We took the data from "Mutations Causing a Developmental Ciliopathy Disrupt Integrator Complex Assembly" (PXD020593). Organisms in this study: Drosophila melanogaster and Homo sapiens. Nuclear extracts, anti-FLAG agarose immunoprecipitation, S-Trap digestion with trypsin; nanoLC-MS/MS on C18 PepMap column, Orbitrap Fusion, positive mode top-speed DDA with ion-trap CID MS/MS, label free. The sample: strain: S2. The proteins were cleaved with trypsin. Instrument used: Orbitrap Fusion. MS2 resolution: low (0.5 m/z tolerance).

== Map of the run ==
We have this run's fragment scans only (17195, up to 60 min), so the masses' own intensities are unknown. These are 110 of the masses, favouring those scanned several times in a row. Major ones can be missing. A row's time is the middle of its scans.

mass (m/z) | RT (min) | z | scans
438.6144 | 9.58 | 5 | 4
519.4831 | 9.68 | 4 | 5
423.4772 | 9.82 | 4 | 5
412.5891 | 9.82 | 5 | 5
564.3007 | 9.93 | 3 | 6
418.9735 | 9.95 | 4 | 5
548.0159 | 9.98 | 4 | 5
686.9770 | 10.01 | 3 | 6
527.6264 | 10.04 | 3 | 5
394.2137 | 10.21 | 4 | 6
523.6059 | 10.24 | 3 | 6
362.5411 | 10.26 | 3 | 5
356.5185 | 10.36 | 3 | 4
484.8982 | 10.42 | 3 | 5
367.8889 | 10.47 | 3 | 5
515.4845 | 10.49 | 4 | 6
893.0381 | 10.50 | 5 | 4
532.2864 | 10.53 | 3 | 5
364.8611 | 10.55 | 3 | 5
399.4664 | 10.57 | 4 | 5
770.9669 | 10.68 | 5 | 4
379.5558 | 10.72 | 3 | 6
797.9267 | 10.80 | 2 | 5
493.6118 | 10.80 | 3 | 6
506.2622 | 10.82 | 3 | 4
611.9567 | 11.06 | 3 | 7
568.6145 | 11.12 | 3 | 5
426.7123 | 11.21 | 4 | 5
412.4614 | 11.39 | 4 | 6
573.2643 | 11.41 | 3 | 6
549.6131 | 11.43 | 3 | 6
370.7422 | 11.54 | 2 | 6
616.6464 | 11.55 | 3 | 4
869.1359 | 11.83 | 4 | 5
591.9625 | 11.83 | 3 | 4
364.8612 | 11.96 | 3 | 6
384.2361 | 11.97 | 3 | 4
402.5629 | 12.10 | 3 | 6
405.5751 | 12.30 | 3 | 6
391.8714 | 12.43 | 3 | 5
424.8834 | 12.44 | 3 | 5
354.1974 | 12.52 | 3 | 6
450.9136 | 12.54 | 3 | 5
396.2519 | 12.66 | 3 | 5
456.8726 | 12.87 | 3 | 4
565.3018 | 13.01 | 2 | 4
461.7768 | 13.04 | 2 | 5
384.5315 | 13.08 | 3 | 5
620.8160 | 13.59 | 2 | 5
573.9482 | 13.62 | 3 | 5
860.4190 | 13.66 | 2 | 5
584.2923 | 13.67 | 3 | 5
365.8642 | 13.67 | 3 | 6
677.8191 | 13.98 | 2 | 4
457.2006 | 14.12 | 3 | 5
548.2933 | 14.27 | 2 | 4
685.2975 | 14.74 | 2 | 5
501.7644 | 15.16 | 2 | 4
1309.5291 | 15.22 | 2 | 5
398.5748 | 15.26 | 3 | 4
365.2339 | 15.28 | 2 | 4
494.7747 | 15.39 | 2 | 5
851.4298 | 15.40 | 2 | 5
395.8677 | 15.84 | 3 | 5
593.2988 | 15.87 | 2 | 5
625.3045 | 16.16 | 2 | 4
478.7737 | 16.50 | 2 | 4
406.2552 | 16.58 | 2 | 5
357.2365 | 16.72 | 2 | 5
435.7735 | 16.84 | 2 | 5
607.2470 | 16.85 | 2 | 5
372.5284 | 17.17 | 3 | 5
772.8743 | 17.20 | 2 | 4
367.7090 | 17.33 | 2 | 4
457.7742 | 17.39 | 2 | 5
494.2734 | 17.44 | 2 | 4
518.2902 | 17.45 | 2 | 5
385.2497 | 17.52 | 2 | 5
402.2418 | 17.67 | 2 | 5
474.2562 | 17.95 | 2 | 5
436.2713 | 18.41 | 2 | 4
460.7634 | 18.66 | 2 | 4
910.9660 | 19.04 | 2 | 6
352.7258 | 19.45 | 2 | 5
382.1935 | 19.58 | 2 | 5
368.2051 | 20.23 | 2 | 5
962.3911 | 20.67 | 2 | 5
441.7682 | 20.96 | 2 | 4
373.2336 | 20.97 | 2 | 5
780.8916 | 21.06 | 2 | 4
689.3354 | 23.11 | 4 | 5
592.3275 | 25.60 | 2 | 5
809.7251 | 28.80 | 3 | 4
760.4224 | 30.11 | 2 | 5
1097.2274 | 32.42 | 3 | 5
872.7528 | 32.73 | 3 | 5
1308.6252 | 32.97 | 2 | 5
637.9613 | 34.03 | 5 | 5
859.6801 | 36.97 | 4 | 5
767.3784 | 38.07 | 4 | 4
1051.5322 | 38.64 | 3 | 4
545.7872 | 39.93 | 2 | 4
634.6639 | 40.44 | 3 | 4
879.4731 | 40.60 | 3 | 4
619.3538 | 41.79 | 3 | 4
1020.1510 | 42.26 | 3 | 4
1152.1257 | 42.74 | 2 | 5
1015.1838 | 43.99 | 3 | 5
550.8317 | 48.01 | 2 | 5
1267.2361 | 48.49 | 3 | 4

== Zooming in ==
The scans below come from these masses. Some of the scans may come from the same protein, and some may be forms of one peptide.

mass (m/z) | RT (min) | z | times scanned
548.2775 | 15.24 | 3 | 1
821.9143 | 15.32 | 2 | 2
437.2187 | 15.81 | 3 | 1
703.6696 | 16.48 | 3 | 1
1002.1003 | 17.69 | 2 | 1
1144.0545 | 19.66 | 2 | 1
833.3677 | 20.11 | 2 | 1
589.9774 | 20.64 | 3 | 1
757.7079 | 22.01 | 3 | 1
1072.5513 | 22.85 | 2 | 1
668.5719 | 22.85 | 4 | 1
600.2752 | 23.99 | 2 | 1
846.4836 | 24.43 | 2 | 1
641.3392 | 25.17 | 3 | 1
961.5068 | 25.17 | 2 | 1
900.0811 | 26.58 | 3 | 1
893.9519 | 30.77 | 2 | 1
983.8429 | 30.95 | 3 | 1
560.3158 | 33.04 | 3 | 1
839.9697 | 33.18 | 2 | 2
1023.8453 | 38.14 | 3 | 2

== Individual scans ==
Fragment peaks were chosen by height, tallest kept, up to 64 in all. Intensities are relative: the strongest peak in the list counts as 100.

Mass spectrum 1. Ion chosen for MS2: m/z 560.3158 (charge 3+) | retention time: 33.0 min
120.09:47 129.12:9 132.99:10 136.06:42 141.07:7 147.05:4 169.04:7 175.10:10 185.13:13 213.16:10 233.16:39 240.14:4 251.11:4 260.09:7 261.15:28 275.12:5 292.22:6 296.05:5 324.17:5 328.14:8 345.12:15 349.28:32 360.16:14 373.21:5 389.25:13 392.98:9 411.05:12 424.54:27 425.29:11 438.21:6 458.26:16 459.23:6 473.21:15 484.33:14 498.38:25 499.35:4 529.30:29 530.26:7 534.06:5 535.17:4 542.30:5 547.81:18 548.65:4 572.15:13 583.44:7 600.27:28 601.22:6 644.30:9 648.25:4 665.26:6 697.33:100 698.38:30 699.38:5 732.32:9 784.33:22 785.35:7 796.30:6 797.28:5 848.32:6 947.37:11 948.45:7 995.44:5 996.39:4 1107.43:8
Marked peaks: 175.10 [y1 +R], 345.12 [y3 +AV], 458.26 [y4 +L], 529.30 [y5 +A], 600.27 [y6 +A], 697.33 [y7 +P], 349.28 [y7++], 784.33 [y8 +S], 392.98 [y8++], 947.37 [y9 +Y], 1107.43 [y10 +C[Carbamidomethyl]], 261.15 [b2 +FL], 360.16 [b3 +V], 473.21 [b4 +L], 572.15 [b5 +V], 732.32 [b6 +C[Carbamidomethyl]], 328.14 [y3-NH3], 233.16 [a2], 120.09 [imm F], 136.06 [imm Y], 459.23 [y4 iso1], 530.26 [y5 iso1], 601.22 [y6 iso1], 698.38 [y7 iso1], 785.35 [y8 iso1], 948.45 [y9 iso1]
Candidate: FLVLVC[Carbamidomethyl]YSPAALAVR (confidence 0.99)
From: RNA helicase (fs(1)Yb, A0A075BHV8)

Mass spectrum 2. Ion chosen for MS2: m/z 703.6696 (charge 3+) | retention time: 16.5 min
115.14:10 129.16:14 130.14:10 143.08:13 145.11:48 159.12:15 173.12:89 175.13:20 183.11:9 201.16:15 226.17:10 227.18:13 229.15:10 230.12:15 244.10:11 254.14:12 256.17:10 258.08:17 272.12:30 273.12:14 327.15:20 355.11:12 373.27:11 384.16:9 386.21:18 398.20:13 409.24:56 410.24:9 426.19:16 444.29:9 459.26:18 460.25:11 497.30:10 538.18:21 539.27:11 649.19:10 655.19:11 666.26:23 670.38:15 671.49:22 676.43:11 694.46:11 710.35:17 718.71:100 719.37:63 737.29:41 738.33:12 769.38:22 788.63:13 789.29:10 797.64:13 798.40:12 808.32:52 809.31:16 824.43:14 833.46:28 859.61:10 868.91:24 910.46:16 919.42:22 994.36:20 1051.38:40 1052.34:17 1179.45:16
Marked peaks: none made
Candidate: unassigned

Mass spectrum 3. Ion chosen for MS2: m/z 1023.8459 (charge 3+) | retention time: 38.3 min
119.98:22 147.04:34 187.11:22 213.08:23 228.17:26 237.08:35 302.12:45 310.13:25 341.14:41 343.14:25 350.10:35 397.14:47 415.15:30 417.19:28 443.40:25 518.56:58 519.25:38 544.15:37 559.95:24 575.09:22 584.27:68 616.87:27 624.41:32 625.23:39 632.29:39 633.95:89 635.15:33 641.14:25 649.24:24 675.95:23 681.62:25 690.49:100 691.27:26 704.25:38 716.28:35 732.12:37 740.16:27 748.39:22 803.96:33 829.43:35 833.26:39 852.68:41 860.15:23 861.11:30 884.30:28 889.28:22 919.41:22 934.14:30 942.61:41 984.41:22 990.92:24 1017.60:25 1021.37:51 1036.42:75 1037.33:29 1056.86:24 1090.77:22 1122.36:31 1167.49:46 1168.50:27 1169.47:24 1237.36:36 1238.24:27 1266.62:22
Marked peaks: 147.04 [y1 +K], 310.13 [y2 +Y], 397.14 [y3 +S], 544.15 [y4 +F], 704.25 [y5 +C[Carbamidomethyl]], 833.26 [y6 +E], 1021.37 [y8 +ST], 1122.36 [y9 +T], 1237.36 [y10 +D], 675.95 [y11++ +L], 1017.60 [y17++], 990.92 [y26+++], 237.08 [b2 +VH], 350.10 [b3 +I], 1036.42 [b10], 1167.49 [b11 +M], 584.27 [b11++], 1266.62 [b12 +V], 633.95 [b12++], 690.49 [b13++ +L], 740.16 [b14++ +V], 803.96 [b15++ +Q], 417.19 [y6++ or b8-H2O++], 119.98 [imm F], 1037.33 [b10 iso1], 1168.50 [b11 iso1], 1238.24 [y10 iso1]
Candidate: VHIVSVESNAMVLVQLLDTSTEC[Carbamidomethyl]FSYK (confidence 0.99)
From: RNA helicase (fs(1)Yb, A0A075BHV8)

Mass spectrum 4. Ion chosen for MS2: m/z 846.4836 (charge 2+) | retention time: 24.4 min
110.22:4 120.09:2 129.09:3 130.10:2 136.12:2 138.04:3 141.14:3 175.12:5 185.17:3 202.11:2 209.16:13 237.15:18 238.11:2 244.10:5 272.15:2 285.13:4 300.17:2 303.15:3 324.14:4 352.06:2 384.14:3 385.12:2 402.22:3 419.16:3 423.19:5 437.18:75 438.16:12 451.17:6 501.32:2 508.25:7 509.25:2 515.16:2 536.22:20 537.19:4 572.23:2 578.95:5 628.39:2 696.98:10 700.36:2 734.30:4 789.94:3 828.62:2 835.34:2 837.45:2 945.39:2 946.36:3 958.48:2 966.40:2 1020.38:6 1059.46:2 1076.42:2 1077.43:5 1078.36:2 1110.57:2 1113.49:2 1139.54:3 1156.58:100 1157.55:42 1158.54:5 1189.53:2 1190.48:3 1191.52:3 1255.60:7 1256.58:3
Marked peaks: 175.12 [y1 +R], 958.48 [y8], 1059.46 [y9 +T], 1156.58 [y10 +P], 578.95 [y10++], 1255.60 [y11 +V], 696.98 [y12++ +H], 789.94 [y13++ +W], 300.17 [b2 +IW], 437.18 [b3 +H], 536.22 [b4 +V], 734.30 [b6 +PT], 384.14 [y3-NH3], 1139.54 [y10-NH3], 419.16 [b3-H2O], 272.15 [a2], 508.25 [a4], 438.16 [b3 iso1], 537.19 [b4 iso1], 1157.55 [y10 iso1], 1256.58 [y11 iso1]
Candidate: IWHVPTSQTQLLLR (confidence 0.99)
From: Pre-mRNA-processing factor 19 (Prp19, Q7KLW9)

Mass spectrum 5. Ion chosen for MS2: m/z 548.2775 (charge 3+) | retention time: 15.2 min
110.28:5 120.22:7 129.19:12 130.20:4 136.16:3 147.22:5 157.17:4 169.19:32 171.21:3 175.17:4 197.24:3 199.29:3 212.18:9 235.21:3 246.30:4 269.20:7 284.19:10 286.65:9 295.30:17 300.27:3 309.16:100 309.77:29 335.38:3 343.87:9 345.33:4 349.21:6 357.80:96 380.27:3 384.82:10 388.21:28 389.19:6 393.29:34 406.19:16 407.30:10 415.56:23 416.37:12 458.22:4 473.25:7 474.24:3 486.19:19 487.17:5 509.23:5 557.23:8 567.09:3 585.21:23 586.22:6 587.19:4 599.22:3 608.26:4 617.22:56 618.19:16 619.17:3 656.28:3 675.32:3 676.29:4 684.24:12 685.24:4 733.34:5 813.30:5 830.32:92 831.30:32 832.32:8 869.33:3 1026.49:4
Marked peaks: 147.22 [y1 +K], 246.30 [y2 +V], 345.33 [y3 +V], 676.29 [y6 +EMA], 733.34 [y7 +G], 830.32 [y8 +P], 415.56 [y8++], 1026.49 [y10 +PV], 269.20 [b2 +HM], 406.19 [b3 +H], 617.22 [b5 +PN], 309.16 [b5++], 357.80 [b6++ +P], 813.30 [b7 +V], 129.19 [y1-H2O], 388.21 [b3-H2O], 599.22 [b5-H2O], 389.19 [b3-H2O iso1], 618.19 [b5 iso1], 831.30 [y8 iso1]
Candidate: HMHPNPVPGEMAVVK (confidence 0.99)
From: RNA helicase (fs(1)Yb, A0A075BHV8)

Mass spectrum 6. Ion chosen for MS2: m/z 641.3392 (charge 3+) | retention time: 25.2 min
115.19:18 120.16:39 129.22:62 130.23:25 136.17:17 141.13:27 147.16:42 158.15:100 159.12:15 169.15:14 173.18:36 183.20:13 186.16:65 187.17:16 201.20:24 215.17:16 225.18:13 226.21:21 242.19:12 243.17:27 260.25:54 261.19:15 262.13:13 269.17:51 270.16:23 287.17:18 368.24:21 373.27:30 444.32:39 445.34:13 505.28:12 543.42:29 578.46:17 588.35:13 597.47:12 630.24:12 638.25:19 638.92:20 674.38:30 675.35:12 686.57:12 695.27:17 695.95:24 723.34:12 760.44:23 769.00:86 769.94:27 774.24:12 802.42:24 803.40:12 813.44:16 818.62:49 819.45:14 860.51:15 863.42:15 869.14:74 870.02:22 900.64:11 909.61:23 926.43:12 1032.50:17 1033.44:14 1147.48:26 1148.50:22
Marked peaks: 147.16 [y1 +K], 260.25 [y2 +L], 373.27 [y3 +I], 444.32 [y4 +A], 543.42 [y5 +V], 674.38 [y6 +M], 802.42 [y7 +Q], 1032.50 [y9 +TE], 1147.48 [y10 +D], 638.25 [y11++ +K], 695.27 [y12++ +N], 769.00 [y13++ +F], 818.62 [y14++ +V], 869.14 [y15++ +T], 186.16 [b2 +NA], 287.17 [b3 +T], 242.19 [y2-H2O], 243.17 [y2-NH3], 686.57 [y12-H2O++], 269.17 [b3-H2O], 368.24 [b4-H2O], 158.15 [a2], 505.28 [a5], 120.16 [imm F], 445.34 [y4 iso1], 675.35 [y6 iso1], 803.40 [y7 iso1], 1033.44 [y9 iso1], 1148.50 [y10 iso1]
Candidate: NATVFNKDTEQMVAILK (confidence 0.99)
From: Pre-mRNA-processing factor 19 (Prp19, Q7KLW9)

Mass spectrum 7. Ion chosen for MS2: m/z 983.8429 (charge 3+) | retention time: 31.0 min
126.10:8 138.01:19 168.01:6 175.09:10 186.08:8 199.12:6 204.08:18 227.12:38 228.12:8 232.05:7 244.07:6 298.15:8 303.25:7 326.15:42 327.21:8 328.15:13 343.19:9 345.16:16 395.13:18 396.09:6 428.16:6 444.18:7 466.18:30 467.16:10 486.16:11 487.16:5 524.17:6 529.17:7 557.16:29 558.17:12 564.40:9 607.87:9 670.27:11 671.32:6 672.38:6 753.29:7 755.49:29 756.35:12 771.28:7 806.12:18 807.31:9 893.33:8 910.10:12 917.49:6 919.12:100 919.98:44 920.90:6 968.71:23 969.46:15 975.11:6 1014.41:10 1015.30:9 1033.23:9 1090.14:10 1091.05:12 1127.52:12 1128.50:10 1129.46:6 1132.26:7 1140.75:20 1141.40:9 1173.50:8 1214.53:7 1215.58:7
Marked peaks: 175.09 [y1 +R], 303.25 [y2 +K], 893.33 [y8], 1127.52 [y10 +PH], 564.40 [y10++], 1214.53 [y11 +S], 607.87 [y11++], 755.49 [y14++ +PVV], 806.12 [y15++ +T], 919.12 [y17++ +PE], 968.71 [y18++ +V], 1033.23 [y19++ +E], 1090.14 [y20++ +N], 1140.75 [y21++ +T], 227.12 [b2 +[Acetyl]-AL], 326.15 [b3 +V], 486.16 [b4 +C[Carbamidomethyl]], 557.16 [b5 +A], 670.27 [b6 +L], 771.28 [b7 +T], 1014.41 [b9 +NE], 910.10 [y17-H2O++], 753.29 [b7-H2O], 199.12 [a2], 298.15 [a3], 529.17 [a5], 558.17 [b5 iso1], 671.32 [b6 iso1], 1128.50 [y10 iso1]
Candidate: [Acetyl]-ALVC[Carbamidomethyl]ALTNEVPETPVVSPHSGAVFEKR (confidence 0.99)
From: Pre-mRNA-processing factor 19 (Prp19, Q7KLW9)

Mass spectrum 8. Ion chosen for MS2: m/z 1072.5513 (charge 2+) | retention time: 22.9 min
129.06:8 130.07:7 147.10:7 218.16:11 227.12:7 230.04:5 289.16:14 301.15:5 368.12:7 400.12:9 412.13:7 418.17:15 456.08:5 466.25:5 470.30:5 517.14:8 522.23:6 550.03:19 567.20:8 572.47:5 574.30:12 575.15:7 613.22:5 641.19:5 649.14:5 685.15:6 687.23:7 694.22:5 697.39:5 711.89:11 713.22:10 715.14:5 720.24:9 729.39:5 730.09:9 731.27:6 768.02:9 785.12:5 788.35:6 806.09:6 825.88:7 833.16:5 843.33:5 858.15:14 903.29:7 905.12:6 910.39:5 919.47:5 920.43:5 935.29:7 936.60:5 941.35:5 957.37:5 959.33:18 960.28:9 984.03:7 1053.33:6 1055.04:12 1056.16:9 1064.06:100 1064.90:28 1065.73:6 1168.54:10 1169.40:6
Marked peaks: 147.10 [y1 +K], 218.16 [y2 +A], 289.16 [y3 +A], 418.17 [y4 +E], 517.14 [y5 +V], 574.30 [y6 +G], 687.23 [y7 +L], 788.35 [y8 +T], 959.33 [y10 +GN], 858.15 [y16++], 230.04 [b2 +QT], 567.20 [b5 +TVH], 843.33 [b7 +YL], 957.37 [b8 +N], 129.06 [y1-H2O], 400.12 [y4-H2O], 412.13 [b4-H2O], 713.22 [b6-NH3], 1168.54 [b10-NH3], 960.28 [y10 iso1], 1169.40 [b10-NH3 iso1]
Candidate: QTTVHYLNLDGNTLGVEAAK (confidence 0.99)
From: Ran GTPase-activating protein (RanGAP, Q9VIW3)

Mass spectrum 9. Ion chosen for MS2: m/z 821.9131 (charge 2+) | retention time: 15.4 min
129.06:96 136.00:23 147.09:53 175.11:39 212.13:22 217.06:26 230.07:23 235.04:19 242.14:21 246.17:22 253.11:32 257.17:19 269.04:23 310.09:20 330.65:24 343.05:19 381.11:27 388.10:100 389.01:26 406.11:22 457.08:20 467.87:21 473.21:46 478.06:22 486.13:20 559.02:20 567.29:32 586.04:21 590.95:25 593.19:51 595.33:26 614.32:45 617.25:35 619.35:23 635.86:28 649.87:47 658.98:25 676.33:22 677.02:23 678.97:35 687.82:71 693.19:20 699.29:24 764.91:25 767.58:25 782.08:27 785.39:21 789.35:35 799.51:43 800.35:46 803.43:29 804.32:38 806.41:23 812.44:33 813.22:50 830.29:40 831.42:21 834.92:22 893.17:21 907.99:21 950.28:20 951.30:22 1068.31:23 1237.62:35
The same neutral mass as scan 5, in a different charge state and at about the same time. The peaks in common include that scan's b2, b3, b5, y1, y2, y6 and y8.
Marked peaks: 147.09 [y1 +K], 246.17 [y2 +V], 676.33 [y6], 830.29 [y8 +PG], 1237.62 [y12], 619.35 [y12++], 687.82 [y13++ +H], 269.04 [b2 +HM], 406.11 [b3 +H], 617.25 [b5 +PN], 614.32 [b11++], 649.87 [b12++ +A], 699.29 [b13++ +V], 129.06 [y1-H2O], 388.10 [b3-H2O], 785.39 [a7], 389.01 [b3-H2O iso1], 831.42 [y8 iso1]
Candidate: HMHPNPVPGEMAVVK (confidence 0.99)
From: RNA helicase (fs(1)Yb, A0A075BHV8)

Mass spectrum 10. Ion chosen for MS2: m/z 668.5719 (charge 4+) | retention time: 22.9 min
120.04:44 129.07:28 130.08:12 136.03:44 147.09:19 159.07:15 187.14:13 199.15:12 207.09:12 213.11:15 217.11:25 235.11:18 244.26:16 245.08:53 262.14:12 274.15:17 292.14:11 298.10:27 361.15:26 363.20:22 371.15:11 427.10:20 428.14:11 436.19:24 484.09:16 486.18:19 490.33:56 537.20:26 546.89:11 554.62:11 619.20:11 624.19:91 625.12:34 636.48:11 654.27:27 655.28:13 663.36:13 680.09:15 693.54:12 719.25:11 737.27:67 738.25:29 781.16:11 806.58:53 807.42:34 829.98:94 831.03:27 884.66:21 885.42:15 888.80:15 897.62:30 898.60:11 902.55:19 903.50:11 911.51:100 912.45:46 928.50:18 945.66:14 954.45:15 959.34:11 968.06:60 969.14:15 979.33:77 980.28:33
Marked peaks: 147.09 [y1 +K], 262.14 [y2 +D], 436.19 [y4 +SS], 537.20 [y5 +T], 624.19 [y6 +S], 737.27 [y7 +L], 298.10 [b2 +C[Carbamidomethyl]H], 427.10 [b3 +E], 484.09 [b4 +G], 693.54 [b13++], 829.98 [b16++ +TGD], 911.51 [b17++ +Y], 968.06 [b18++ +L], 129.07 [y1-H2O], 245.08 [y2-NH3], 902.55 [b17-H2O++], 136.03 [imm Y], 625.12 [y6 iso1], 738.25 [y7 iso1]
Candidate: C[Carbamidomethyl]HEGPVTGLSLHPTGDYLLSTSSDK (confidence 0.99)
From: Pre-mRNA-processing factor 19 (Prp19, Q7KLW9)

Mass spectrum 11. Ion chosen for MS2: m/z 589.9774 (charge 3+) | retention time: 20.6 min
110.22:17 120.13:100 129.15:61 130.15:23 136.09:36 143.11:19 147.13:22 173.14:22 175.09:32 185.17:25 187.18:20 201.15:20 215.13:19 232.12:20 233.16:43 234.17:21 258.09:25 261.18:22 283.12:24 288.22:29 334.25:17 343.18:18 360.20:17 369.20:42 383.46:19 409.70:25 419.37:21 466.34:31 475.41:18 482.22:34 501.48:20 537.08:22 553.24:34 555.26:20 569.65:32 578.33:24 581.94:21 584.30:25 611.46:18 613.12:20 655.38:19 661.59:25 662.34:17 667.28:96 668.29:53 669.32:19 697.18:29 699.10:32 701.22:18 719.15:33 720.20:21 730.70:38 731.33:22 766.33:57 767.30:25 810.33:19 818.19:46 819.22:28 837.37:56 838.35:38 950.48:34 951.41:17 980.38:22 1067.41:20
Marked peaks: 175.09 [y1 +R], 232.12 [y2 +G], 369.20 [y3 +H], 185.17 [y3++], 482.22 [y4 +L], 553.24 [y5 +A], 667.28 [y6 +N], 334.25 [y6++], 766.33 [y7 +V], 837.37 [y8 +A], 419.37 [y8++], 950.48 [y9 +L], 611.46 [y12++ +TAV], 258.09 [b2 +C[Carbamidomethyl]P], 719.15 [b7], 818.19 [b8 +V], 409.70 [b8++], 466.34 [b9++ +L], 701.22 [b7-H2O], 668.29 [y6 iso1], 767.30 [y7 iso1], 819.22 [b8 iso1], 838.35 [y8 iso1], 951.41 [y9 iso1]
Candidate: C[Carbamidomethyl]PSTTTAVLAVNALHGR (confidence 0.99)
From: Caper, isoform A (Caper, Q9VM49)

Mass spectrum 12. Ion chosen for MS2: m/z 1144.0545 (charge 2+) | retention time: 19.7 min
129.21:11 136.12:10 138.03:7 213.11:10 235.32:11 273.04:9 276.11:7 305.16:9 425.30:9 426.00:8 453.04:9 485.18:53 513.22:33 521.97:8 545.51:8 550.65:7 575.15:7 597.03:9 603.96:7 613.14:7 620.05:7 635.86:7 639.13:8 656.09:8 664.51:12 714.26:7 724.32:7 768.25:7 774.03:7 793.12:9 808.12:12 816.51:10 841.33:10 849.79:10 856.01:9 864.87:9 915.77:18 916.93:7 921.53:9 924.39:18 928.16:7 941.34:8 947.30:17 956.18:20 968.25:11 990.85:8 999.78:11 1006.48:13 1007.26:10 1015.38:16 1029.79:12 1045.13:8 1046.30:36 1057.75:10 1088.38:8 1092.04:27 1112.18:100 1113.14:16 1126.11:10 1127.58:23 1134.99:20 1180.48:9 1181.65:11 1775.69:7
Marked peaks: 664.51 [y5], 1006.48 [y9], 213.11 [b2 +VI], 513.22 [b4 +YH], 724.32 [b6 +PN], 968.25 [b8 +ED], 485.18 [a4], 1134.99 [parent-H2O++], 136.12 [imm Y]
Candidate: VIYHPNEDTVITGSPDM[Oxidation]NIR (confidence 0.90)
From: Pre-mRNA-processing factor 19 (Prp19, Q7KLW9)

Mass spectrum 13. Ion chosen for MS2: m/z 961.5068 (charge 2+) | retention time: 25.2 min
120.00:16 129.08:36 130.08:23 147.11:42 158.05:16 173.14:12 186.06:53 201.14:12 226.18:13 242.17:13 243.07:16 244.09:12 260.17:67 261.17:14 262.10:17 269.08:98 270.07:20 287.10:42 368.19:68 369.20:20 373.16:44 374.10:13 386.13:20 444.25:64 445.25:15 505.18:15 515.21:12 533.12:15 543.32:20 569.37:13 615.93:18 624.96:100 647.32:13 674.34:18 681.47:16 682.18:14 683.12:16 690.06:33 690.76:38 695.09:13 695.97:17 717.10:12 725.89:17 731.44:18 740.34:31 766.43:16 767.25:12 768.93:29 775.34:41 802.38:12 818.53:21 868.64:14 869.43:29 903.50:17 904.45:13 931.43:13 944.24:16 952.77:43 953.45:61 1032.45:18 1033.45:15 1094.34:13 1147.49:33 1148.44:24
Same neutral mass as scan 6, in a different charge state and at about the same time. Shared peaks include scan 6's y4, y5, y6, y7, y9, y10, y13++ and y14++.
Marked peaks: 147.11 [y1 +K], 260.17 [y2 +L], 373.16 [y3 +I], 444.25 [y4 +A], 543.32 [y5 +V], 674.34 [y6 +M], 802.38 [y7 +Q], 931.43 [y8 +E], 1032.45 [y9 +T], 1147.49 [y10 +D], 768.93 [y13++ +FNK], 818.53 [y14++ +V], 186.06 [b2 +NA], 287.10 [b3 +T], 386.13 [b4 +V], 533.12 [b5 +F], 647.32 [b6 +N], 775.34 [b7 +K], 624.96 [b11++], 129.08 [y1-H2O], 242.17 [y2-H2O], 243.07 [y2-NH3], 269.08 [b3-H2O], 368.19 [b4-H2O], 515.21 [b5-H2O], 158.05 [a2], 505.18 [a5], 952.77 [parent-H2O++], 953.45 [parent-NH3++], 120.00 [imm F], 374.10 [y3 iso1], 445.25 [y4 iso1], 1033.45 [y9 iso1], 1148.44 [y10 iso1]
Candidate: NATVFNKDTEQMVAILK (confidence 0.99)
From: Pre-mRNA-processing factor 19 (Prp19, Q7KLW9)

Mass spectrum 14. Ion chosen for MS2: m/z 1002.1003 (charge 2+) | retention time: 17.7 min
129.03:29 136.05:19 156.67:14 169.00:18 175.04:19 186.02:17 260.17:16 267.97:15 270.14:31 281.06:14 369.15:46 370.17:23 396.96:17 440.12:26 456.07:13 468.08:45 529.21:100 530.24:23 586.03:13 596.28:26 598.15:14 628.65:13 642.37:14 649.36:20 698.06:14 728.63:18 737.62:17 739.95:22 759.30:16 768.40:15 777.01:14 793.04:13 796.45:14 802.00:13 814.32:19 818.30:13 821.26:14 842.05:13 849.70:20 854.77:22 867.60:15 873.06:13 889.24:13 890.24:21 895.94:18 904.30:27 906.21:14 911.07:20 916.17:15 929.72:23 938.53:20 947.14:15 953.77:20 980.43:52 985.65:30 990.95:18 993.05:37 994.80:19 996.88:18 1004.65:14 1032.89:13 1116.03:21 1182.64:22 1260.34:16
Marked peaks: 260.17 [y2 +LK], 529.21 [y5 +PAT], 642.37 [y6 +I], 1182.64 [y12], 768.40 [y15++ +KPK], 867.60 [y17++ +VV], 270.14 [b3 +TPA], 369.15 [b4 +V], 468.08 [b5 +V], 596.28 [b6 +K], 129.03 [y1-H2O], 440.12 [a5], 993.05 [parent-H2O++], 530.24 [y5 iso1]
Candidate: TPAVVKPKPPSATSIPATLK (confidence 0.90)
From: Pre-mRNA-processing factor 19 (Prp19, Q7KLW9)

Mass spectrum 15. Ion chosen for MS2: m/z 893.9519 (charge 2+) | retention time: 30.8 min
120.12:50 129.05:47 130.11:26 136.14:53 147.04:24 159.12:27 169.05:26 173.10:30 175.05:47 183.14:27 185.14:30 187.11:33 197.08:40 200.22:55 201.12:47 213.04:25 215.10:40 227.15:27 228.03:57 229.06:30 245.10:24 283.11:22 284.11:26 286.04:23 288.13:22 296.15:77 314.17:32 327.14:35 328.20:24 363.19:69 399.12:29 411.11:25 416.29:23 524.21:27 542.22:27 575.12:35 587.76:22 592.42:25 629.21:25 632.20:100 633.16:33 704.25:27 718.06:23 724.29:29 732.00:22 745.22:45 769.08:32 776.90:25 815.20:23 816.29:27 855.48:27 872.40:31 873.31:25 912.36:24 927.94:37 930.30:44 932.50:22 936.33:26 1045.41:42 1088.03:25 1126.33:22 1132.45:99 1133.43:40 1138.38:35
Marked peaks: 175.05 [y1 +R], 363.19 [y3 +GM], 575.12 [y5 +PN[Deamidated]], 632.20 [y6 +G], 745.22 [y7 +L], 816.29 [y8 +A], 930.30 [y9 +N], 1045.41 [y10 +D], 1132.45 [y11 +S], 215.10 [b2 +LT], 314.17 [b3 +V], 542.22 [b5 +LD], 288.13 [y2-H2O], 912.36 [y9-H2O], 197.08 [b2-H2O], 296.15 [b3-H2O], 524.21 [b5-H2O], 724.29 [b7-H2O], 187.11 [a2], 286.04 [a3], 633.16 [y6 iso1], 1133.43 [y11 iso1]
Candidate: LTVLDLSDNALGPN[Deamidated]GMR (confidence 0.98)
From: Ran GTPase-activating protein (RanGAP, Q9VIW3)

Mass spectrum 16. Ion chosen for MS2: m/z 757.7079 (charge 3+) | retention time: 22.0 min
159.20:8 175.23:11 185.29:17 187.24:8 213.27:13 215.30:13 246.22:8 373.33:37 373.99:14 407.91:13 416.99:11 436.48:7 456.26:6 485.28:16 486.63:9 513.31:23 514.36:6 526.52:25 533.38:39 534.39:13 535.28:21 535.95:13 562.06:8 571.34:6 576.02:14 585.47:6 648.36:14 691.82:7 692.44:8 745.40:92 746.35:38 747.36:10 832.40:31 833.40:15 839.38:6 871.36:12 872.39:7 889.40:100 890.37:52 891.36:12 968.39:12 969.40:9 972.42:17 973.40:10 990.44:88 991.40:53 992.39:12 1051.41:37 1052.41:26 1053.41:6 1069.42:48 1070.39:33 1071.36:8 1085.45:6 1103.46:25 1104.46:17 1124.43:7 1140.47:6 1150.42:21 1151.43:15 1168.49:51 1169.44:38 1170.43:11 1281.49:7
Compared with scan 12, the neutral mass is about 15.99 Da lighter. Shared peaks include scan 12's b2, b4 and b8. Shifted by that mass: that scan's y5 to 648.36, y9 to 990.44.
Marked peaks: 175.23 [y1 +R], 533.38 [y4 +MNI], 648.36 [y5 +D], 745.40 [y6 +P], 373.33 [y6++], 832.40 [y7 +S], 889.40 [y8 +G], 990.44 [y9 +T], 1103.46 [y10 +I], 213.27 [b2 +VI], 513.31 [b4 +YH], 968.39 [b8], 1069.42 [b9 +T], 535.28 [b9++], 1168.49 [b10 +V], 1281.49 [b11 +I], 691.82 [b12++ +T], 972.42 [y9-H2O], 1085.45 [y10-H2O], 1051.41 [b9-H2O], 514.36 [b4 iso1], 534.39 [y4 iso1], 746.35 [y6 iso1], 833.40 [y7 iso1], 890.37 [y8 iso1], 969.40 [b8 iso1], 991.40 [y9 iso1], 1070.39 [b9 iso1], 1104.46 [y10 iso1], 1169.44 [b10 iso1]
Candidate: VIYHPNEDTVITGSPDMNIR (confidence 0.99)
From: Pre-mRNA-processing factor 19 (Prp19, Q7KLW9)

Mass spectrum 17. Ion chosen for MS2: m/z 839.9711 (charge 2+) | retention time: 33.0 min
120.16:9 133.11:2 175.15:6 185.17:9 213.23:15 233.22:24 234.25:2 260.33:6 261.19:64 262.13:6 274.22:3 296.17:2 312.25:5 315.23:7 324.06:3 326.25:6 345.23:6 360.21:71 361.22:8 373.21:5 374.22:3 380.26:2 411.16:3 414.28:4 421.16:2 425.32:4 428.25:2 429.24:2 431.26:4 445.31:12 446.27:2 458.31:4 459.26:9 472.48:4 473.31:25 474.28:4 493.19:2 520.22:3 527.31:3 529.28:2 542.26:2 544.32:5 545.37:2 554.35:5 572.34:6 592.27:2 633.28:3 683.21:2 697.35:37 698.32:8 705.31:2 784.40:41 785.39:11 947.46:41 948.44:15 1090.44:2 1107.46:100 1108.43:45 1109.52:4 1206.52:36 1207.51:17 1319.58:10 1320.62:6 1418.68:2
Same neutral mass as scan 1, at another charge and at about the same time. Shared peaks include that scan's y1, y3, y4, y5, y7, y8, y9 and y10.
Marked peaks: 175.15 [y1 +R], 274.22 [y2 +V], 345.23 [y3 +A], 458.31 [y4 +L], 529.28 [y5 +A], 697.35 [y7 +PA], 784.40 [y8 +S], 947.46 [y9 +Y], 1107.46 [y10 +C[Carbamidomethyl]], 1206.52 [y11 +V], 1319.58 [y12 +L], 1418.68 [y13 +V], 261.19 [b2 +FL], 360.21 [b3 +V], 473.31 [b4 +L], 572.34 [b5 +V], 1090.44 [y10-NH3], 554.35 [b5-H2O], 233.22 [a2], 445.31 [a4], 544.32 [a5], 361.22 [b3 iso1], 698.32 [y7 iso1], 785.39 [y8 iso1], 948.44 [y9 iso1], 1108.43 [y10 iso1], 1207.51 [y11 iso1], 1320.62 [y12 iso1]
Candidate: FLVLVC[Carbamidomethyl]YSPAALAVR (confidence 0.99)
From: RNA helicase (fs(1)Yb, A0A075BHV8)

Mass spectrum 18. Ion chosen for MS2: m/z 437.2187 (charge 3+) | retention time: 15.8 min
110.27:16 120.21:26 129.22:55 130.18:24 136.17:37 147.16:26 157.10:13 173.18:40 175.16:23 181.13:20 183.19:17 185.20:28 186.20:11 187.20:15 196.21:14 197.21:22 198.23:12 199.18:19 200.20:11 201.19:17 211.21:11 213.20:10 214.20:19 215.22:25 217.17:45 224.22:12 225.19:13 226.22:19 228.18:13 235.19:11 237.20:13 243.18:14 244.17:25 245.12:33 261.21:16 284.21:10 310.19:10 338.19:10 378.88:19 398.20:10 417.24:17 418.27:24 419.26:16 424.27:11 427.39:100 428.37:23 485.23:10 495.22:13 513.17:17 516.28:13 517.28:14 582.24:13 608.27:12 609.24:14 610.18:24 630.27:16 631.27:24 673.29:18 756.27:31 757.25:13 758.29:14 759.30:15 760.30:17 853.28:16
Marked peaks: 147.16 [y1 +K], 244.17 [y2 +P], 756.27 [y6], 378.88 [y6++], 427.39 [y7++ +P], 245.12 [b2 +DE], 582.24 [b10++], 129.22 [y1-H2O], 226.22 [y2-H2O], 217.17 [a2], 110.27 [imm H], 136.17 [imm Y], 757.25 [y6 iso1]
Candidate: DEVLPPDHYPK (confidence 0.95)
From: RNA helicase (fs(1)Yb, A0A075BHV8)

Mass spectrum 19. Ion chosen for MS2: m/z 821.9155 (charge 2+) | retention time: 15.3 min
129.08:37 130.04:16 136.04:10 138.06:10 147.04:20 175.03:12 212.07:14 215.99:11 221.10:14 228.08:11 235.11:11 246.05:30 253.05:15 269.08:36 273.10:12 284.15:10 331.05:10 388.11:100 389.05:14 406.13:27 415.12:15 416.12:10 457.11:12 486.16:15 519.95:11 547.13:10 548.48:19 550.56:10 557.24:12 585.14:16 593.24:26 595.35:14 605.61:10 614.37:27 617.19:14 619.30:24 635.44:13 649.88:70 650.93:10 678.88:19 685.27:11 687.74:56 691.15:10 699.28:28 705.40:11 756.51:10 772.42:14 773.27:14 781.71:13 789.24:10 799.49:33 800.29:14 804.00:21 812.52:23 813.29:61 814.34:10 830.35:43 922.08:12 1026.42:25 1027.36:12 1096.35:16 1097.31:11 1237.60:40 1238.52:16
The same precursor as scan 9 and at about the same time. The peaks in common include scan 9's b11++, b12++, y1, y2, y8, y12, y12++ and y13++.
Marked peaks: 147.04 [y1 +K], 246.05 [y2 +V], 547.13 [y5 +MAV], 830.35 [y8 +PGE], 1026.42 [y10 +PV], 1237.60 [y12 +PN], 619.30 [y12++], 687.74 [y13++ +H], 269.08 [b2 +HM], 406.13 [b3 +H], 617.19 [b5 +PN], 1096.35 [b10], 614.37 [b11++ +M], 649.88 [b12++ +A], 129.08 [y1-H2O], 228.08 [y2-H2O], 388.11 [b3-H2O], 389.05 [b3-H2O iso1], 1027.36 [y10 iso1], 1097.31 [b10 iso1], 1238.52 [y12 iso1]
Candidate: HMHPNPVPGEMAVVK (confidence 0.99)
From: RNA helicase (fs(1)Yb, A0A075BHV8)

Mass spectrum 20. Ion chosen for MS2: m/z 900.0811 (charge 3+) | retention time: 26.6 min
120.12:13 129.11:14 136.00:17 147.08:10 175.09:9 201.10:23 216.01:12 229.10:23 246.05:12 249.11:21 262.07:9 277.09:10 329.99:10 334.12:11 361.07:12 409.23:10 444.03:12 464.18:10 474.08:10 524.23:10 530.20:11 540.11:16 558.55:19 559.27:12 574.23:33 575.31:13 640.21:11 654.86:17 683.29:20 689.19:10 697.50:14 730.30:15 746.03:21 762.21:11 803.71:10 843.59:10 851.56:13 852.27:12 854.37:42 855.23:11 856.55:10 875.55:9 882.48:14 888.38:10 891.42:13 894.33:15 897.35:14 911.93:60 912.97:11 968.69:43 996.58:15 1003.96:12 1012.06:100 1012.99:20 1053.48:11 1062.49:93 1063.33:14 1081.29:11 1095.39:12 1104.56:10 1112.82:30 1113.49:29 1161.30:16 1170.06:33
Marked peaks: 175.09 [y1 +R], 574.23 [y6], 689.19 [y7 +D], 854.37 [y16++], 911.93 [y17++ +D], 968.69 [y18++ +L], 1012.06 [y19++ +S], 1062.49 [y20++ +T], 1113.49 [y21++ +T], 1170.06 [y22++ +N], 229.10 [b2 +LD], 474.08 [b4 +MN], 996.58 [b18-H2O++], 201.10 [a2], 894.33 [parent-H2O+++]
Candidate: LDMNTTSLDTDEMDRTGIDLGATGR (confidence 0.99)
From: Caper, isoform A (Caper, Q9VM49)

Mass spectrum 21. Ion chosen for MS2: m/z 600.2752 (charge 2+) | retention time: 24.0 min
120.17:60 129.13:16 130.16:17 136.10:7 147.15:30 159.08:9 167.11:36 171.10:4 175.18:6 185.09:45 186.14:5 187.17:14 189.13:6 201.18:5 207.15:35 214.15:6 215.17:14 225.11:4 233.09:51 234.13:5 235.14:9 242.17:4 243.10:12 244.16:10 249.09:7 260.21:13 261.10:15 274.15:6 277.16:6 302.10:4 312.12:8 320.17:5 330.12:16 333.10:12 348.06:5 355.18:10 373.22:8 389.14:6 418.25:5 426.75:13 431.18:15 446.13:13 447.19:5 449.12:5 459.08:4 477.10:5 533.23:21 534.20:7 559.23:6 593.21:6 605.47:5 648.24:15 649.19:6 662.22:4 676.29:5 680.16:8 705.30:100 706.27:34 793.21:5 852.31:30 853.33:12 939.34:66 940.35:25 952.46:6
Marked peaks: 147.15 [y1 +K], 260.21 [y2 +I], 373.22 [y3 +L], 533.23 [y4 +C[Carbamidomethyl]], 648.24 [y5 +D], 705.30 [y6 +G], 852.31 [y7 +F], 426.75 [y7++], 939.34 [y8 +S], 261.10 [b2 +EM], 348.06 [b3 +S], 129.13 [y1-H2O], 130.16 [y1-NH3], 242.17 [y2-H2O], 355.18 [y3-H2O], 330.12 [b3-H2O], 477.10 [b4-H2O], 233.09 [a2], 320.17 [a3], 243.10 [b2-H2O or y2-NH3], 120.17 [imm F], 706.27 [y6 iso1], 853.33 [y7 iso1]
Candidate: EMSFGDC[Carbamidomethyl]LIK (confidence 0.99)
From: Ran GTPase-activating protein (RanGAP, Q9VIW3)

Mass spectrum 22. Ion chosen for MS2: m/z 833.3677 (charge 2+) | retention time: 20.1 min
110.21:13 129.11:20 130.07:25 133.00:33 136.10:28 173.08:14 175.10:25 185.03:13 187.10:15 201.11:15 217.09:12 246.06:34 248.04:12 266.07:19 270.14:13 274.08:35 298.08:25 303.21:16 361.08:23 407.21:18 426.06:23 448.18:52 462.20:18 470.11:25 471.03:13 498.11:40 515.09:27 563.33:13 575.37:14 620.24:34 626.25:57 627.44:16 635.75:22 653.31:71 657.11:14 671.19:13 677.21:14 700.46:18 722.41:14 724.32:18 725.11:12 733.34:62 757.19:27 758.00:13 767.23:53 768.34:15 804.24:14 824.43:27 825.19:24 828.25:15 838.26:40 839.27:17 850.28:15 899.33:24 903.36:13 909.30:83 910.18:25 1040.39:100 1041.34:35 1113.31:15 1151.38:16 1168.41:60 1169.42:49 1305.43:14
Marked peaks: 175.10 [y1 +R], 448.18 [y3 +C[Carbamidomethyl]L], 620.24 [y5 +GD], 767.23 [y6 +F], 838.26 [y7 +A], 909.30 [y8 +A], 1040.39 [y9 +M], 1168.41 [y10 +Q], 1305.43 [y11 +H], 653.31 [y11++], 733.34 [y12++ +C[Carbamidomethyl]], 201.11 [b2 +SL], 361.08 [b3 +C[Carbamidomethyl]], 498.11 [b4 +H], 626.25 [b5 +Q], 757.19 [b6 +M], 828.25 [b7 +A], 899.33 [b8 +A], 270.14 [y2-H2O], 1151.38 [y10-NH3], 173.08 [a2], 470.11 [a4], 824.43 [parent-H2O++], 627.44 [b5 iso1], 758.00 [b6 iso1], 768.34 [y6 iso1], 839.27 [y7 iso1], 910.18 [y8 iso1], 1041.34 [y9 iso1], 1169.42 [y10 iso1]
Candidate: SLC[Carbamidomethyl]HQMAAFGDC[Carbamidomethyl]LR (confidence 0.99)
From: RNA helicase (fs(1)Yb, A0A075BHV8)

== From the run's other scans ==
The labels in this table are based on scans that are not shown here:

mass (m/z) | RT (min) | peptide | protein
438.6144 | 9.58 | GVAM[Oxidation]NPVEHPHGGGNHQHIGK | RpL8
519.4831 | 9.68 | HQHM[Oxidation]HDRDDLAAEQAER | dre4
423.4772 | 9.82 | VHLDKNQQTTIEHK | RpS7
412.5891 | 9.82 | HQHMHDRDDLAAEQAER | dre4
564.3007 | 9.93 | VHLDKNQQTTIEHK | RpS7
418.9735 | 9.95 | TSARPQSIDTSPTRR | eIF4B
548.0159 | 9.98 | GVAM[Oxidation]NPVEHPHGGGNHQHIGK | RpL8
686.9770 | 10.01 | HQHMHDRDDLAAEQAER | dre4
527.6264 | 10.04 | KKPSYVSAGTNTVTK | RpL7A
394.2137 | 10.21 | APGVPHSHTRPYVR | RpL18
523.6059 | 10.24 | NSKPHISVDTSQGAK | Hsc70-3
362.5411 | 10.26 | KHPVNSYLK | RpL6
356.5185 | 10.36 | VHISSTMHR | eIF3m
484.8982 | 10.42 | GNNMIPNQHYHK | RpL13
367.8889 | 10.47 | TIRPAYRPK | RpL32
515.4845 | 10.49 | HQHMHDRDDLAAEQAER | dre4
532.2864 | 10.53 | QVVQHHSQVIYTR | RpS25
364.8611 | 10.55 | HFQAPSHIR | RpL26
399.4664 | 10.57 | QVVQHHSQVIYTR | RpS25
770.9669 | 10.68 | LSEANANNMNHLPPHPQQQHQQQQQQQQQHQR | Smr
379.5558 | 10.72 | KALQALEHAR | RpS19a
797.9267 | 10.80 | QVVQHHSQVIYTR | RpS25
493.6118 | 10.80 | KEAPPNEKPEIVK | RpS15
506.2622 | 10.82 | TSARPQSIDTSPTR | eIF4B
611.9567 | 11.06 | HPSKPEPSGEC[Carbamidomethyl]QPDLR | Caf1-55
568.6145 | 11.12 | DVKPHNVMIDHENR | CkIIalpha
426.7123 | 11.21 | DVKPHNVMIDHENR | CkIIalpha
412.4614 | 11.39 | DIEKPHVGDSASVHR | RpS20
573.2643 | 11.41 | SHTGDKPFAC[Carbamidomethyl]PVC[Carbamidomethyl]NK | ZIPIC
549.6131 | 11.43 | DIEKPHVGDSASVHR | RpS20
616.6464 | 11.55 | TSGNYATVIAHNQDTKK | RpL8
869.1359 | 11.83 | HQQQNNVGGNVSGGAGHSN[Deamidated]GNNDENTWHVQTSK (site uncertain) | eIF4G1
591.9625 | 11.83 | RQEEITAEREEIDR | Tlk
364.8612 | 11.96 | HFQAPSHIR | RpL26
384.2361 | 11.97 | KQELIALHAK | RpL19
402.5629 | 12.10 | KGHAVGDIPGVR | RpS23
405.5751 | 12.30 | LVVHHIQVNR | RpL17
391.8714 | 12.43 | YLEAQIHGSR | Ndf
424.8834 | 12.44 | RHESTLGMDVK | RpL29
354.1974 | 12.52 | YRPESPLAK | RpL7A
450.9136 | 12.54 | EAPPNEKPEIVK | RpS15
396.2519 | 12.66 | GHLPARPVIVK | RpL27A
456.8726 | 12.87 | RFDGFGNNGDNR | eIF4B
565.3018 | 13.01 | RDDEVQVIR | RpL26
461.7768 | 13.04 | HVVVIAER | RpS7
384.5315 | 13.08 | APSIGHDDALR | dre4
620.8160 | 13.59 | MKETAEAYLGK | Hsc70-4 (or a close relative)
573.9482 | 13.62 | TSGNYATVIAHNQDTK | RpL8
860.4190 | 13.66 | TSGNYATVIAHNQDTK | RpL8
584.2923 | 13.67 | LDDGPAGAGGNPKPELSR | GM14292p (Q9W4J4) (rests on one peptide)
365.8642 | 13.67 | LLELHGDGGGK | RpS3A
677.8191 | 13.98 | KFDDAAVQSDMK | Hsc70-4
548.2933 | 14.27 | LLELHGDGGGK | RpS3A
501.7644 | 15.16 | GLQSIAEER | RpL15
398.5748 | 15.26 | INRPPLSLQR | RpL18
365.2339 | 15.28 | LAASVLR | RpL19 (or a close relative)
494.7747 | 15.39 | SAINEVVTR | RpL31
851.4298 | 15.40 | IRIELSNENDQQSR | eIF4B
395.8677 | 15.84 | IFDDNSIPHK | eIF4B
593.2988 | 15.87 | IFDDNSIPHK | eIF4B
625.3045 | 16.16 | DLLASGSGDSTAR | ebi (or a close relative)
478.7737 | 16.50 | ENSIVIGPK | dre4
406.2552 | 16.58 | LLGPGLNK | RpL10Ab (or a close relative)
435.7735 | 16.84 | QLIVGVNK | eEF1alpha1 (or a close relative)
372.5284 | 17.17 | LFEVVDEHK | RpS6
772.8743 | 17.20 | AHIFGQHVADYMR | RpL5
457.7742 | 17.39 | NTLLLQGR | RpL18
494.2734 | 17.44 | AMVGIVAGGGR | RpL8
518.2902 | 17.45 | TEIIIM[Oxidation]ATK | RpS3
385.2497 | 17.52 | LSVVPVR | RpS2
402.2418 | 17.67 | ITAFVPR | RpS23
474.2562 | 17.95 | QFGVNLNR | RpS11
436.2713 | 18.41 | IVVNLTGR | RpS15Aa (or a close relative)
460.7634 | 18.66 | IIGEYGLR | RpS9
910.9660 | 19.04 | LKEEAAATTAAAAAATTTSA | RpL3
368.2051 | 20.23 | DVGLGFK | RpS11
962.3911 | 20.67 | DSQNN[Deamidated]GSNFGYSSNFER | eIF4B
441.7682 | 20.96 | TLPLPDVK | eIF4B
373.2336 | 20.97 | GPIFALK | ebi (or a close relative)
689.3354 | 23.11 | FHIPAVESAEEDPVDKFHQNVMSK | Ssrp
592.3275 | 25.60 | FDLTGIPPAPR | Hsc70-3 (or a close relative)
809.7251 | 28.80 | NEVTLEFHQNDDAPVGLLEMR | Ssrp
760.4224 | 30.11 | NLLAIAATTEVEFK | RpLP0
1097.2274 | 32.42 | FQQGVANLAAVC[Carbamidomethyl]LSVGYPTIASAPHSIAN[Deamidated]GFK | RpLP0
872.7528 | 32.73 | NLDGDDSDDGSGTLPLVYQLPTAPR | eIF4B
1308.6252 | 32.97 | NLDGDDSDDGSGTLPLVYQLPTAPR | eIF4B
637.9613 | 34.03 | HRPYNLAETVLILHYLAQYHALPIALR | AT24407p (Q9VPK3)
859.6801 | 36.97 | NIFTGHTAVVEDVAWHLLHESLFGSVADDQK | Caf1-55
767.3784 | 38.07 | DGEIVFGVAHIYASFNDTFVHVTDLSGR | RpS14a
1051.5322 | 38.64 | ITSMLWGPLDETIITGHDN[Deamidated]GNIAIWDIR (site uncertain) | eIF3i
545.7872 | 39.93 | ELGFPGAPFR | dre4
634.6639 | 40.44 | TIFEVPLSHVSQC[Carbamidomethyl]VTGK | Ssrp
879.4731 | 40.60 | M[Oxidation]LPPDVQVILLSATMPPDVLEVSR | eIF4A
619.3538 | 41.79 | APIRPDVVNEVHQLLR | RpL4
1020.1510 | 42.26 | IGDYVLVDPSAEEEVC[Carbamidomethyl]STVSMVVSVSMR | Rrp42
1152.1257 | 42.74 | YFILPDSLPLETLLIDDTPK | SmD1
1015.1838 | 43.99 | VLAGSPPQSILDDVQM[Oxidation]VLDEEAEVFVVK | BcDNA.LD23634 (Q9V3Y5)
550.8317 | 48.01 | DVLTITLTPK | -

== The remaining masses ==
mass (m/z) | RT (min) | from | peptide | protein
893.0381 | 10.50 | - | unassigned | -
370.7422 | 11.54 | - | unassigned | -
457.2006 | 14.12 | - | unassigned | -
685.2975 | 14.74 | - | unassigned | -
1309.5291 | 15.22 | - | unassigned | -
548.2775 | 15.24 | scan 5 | HMHPNPVPGEMAVVK | fs(1)Yb
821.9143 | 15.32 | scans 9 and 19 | HMHPNPVPGEMAVVK | fs(1)Yb
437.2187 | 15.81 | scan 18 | DEVLPPDHYPK | fs(1)Yb
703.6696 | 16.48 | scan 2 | unassigned | -
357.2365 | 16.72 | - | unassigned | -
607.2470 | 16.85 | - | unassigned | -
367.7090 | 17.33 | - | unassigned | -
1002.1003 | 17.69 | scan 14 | TPAVVKPKPPSATSIPATLK | Prp19
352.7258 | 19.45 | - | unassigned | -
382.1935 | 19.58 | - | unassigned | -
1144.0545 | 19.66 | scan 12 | VIYHPNEDTVITGSPDM[Oxidation]NIR | Prp19
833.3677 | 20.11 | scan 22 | SLC[Carbamidomethyl]HQMAAFGDC[Carbamidomethyl]LR | fs(1)Yb
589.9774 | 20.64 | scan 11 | C[Carbamidomethyl]PSTTTAVLAVNALHGR | Caper
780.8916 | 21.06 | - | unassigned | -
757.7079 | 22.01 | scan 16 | VIYHPNEDTVITGSPDMNIR | Prp19
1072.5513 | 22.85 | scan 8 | QTTVHYLNLDGNTLGVEAAK | RanGAP
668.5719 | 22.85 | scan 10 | C[Carbamidomethyl]HEGPVTGLSLHPTGDYLLSTSSDK | Prp19
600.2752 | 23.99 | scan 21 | EMSFGDC[Carbamidomethyl]LIK | RanGAP
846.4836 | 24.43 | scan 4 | IWHVPTSQTQLLLR | Prp19
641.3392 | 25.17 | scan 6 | NATVFNKDTEQMVAILK | Prp19
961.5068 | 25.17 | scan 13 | NATVFNKDTEQMVAILK | Prp19
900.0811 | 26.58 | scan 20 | LDMNTTSLDTDEMDRTGIDLGATGR | Caper
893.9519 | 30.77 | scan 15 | LTVLDLSDNALGPN[Deamidated]GMR | RanGAP
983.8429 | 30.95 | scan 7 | [Acetyl]-ALVC[Carbamidomethyl]ALTNEVPETPVVSPHSGAVFEKR | Prp19
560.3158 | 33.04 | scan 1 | FLVLVC[Carbamidomethyl]YSPAALAVR | fs(1)Yb
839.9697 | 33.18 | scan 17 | FLVLVC[Carbamidomethyl]YSPAALAVR | fs(1)Yb
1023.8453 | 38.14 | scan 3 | VHIVSVESNAMVLVQLLDTSTEC[Carbamidomethyl]FSYK | fs(1)Yb
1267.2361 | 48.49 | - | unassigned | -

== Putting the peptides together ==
- Scans 1, 3, 5, 9, 17, 18, 19 and 22: 5 peptides of RNA helicase (fs(1)Yb, A0A075BHV8). These scans cover residues 792-805, 817-827, 833-847, 881-895 and 903-929 of its 1046 residues.
- Scans 4, 6, 7, 10, 12, 13, 14 and 16: 6 peptides of Pre-mRNA-processing factor 19 (Prp19, Q7KLW9). These scans cover residues 2-28, 57-76, 246-262 and 271-329 of its 505 residues.
- Scans 8, 15 and 21: 3 peptides of Ran GTPase-activating protein (RanGAP, Q9VIW3). These scans cover residues 44-63, 110-126 and 264-273 of its 596 residues.
- Scans 11 and 20: 2 peptides of Caper, isoform A (Caper, Q9VM49). These scans cover residues 415-439 and 538-554 of its 594 residues.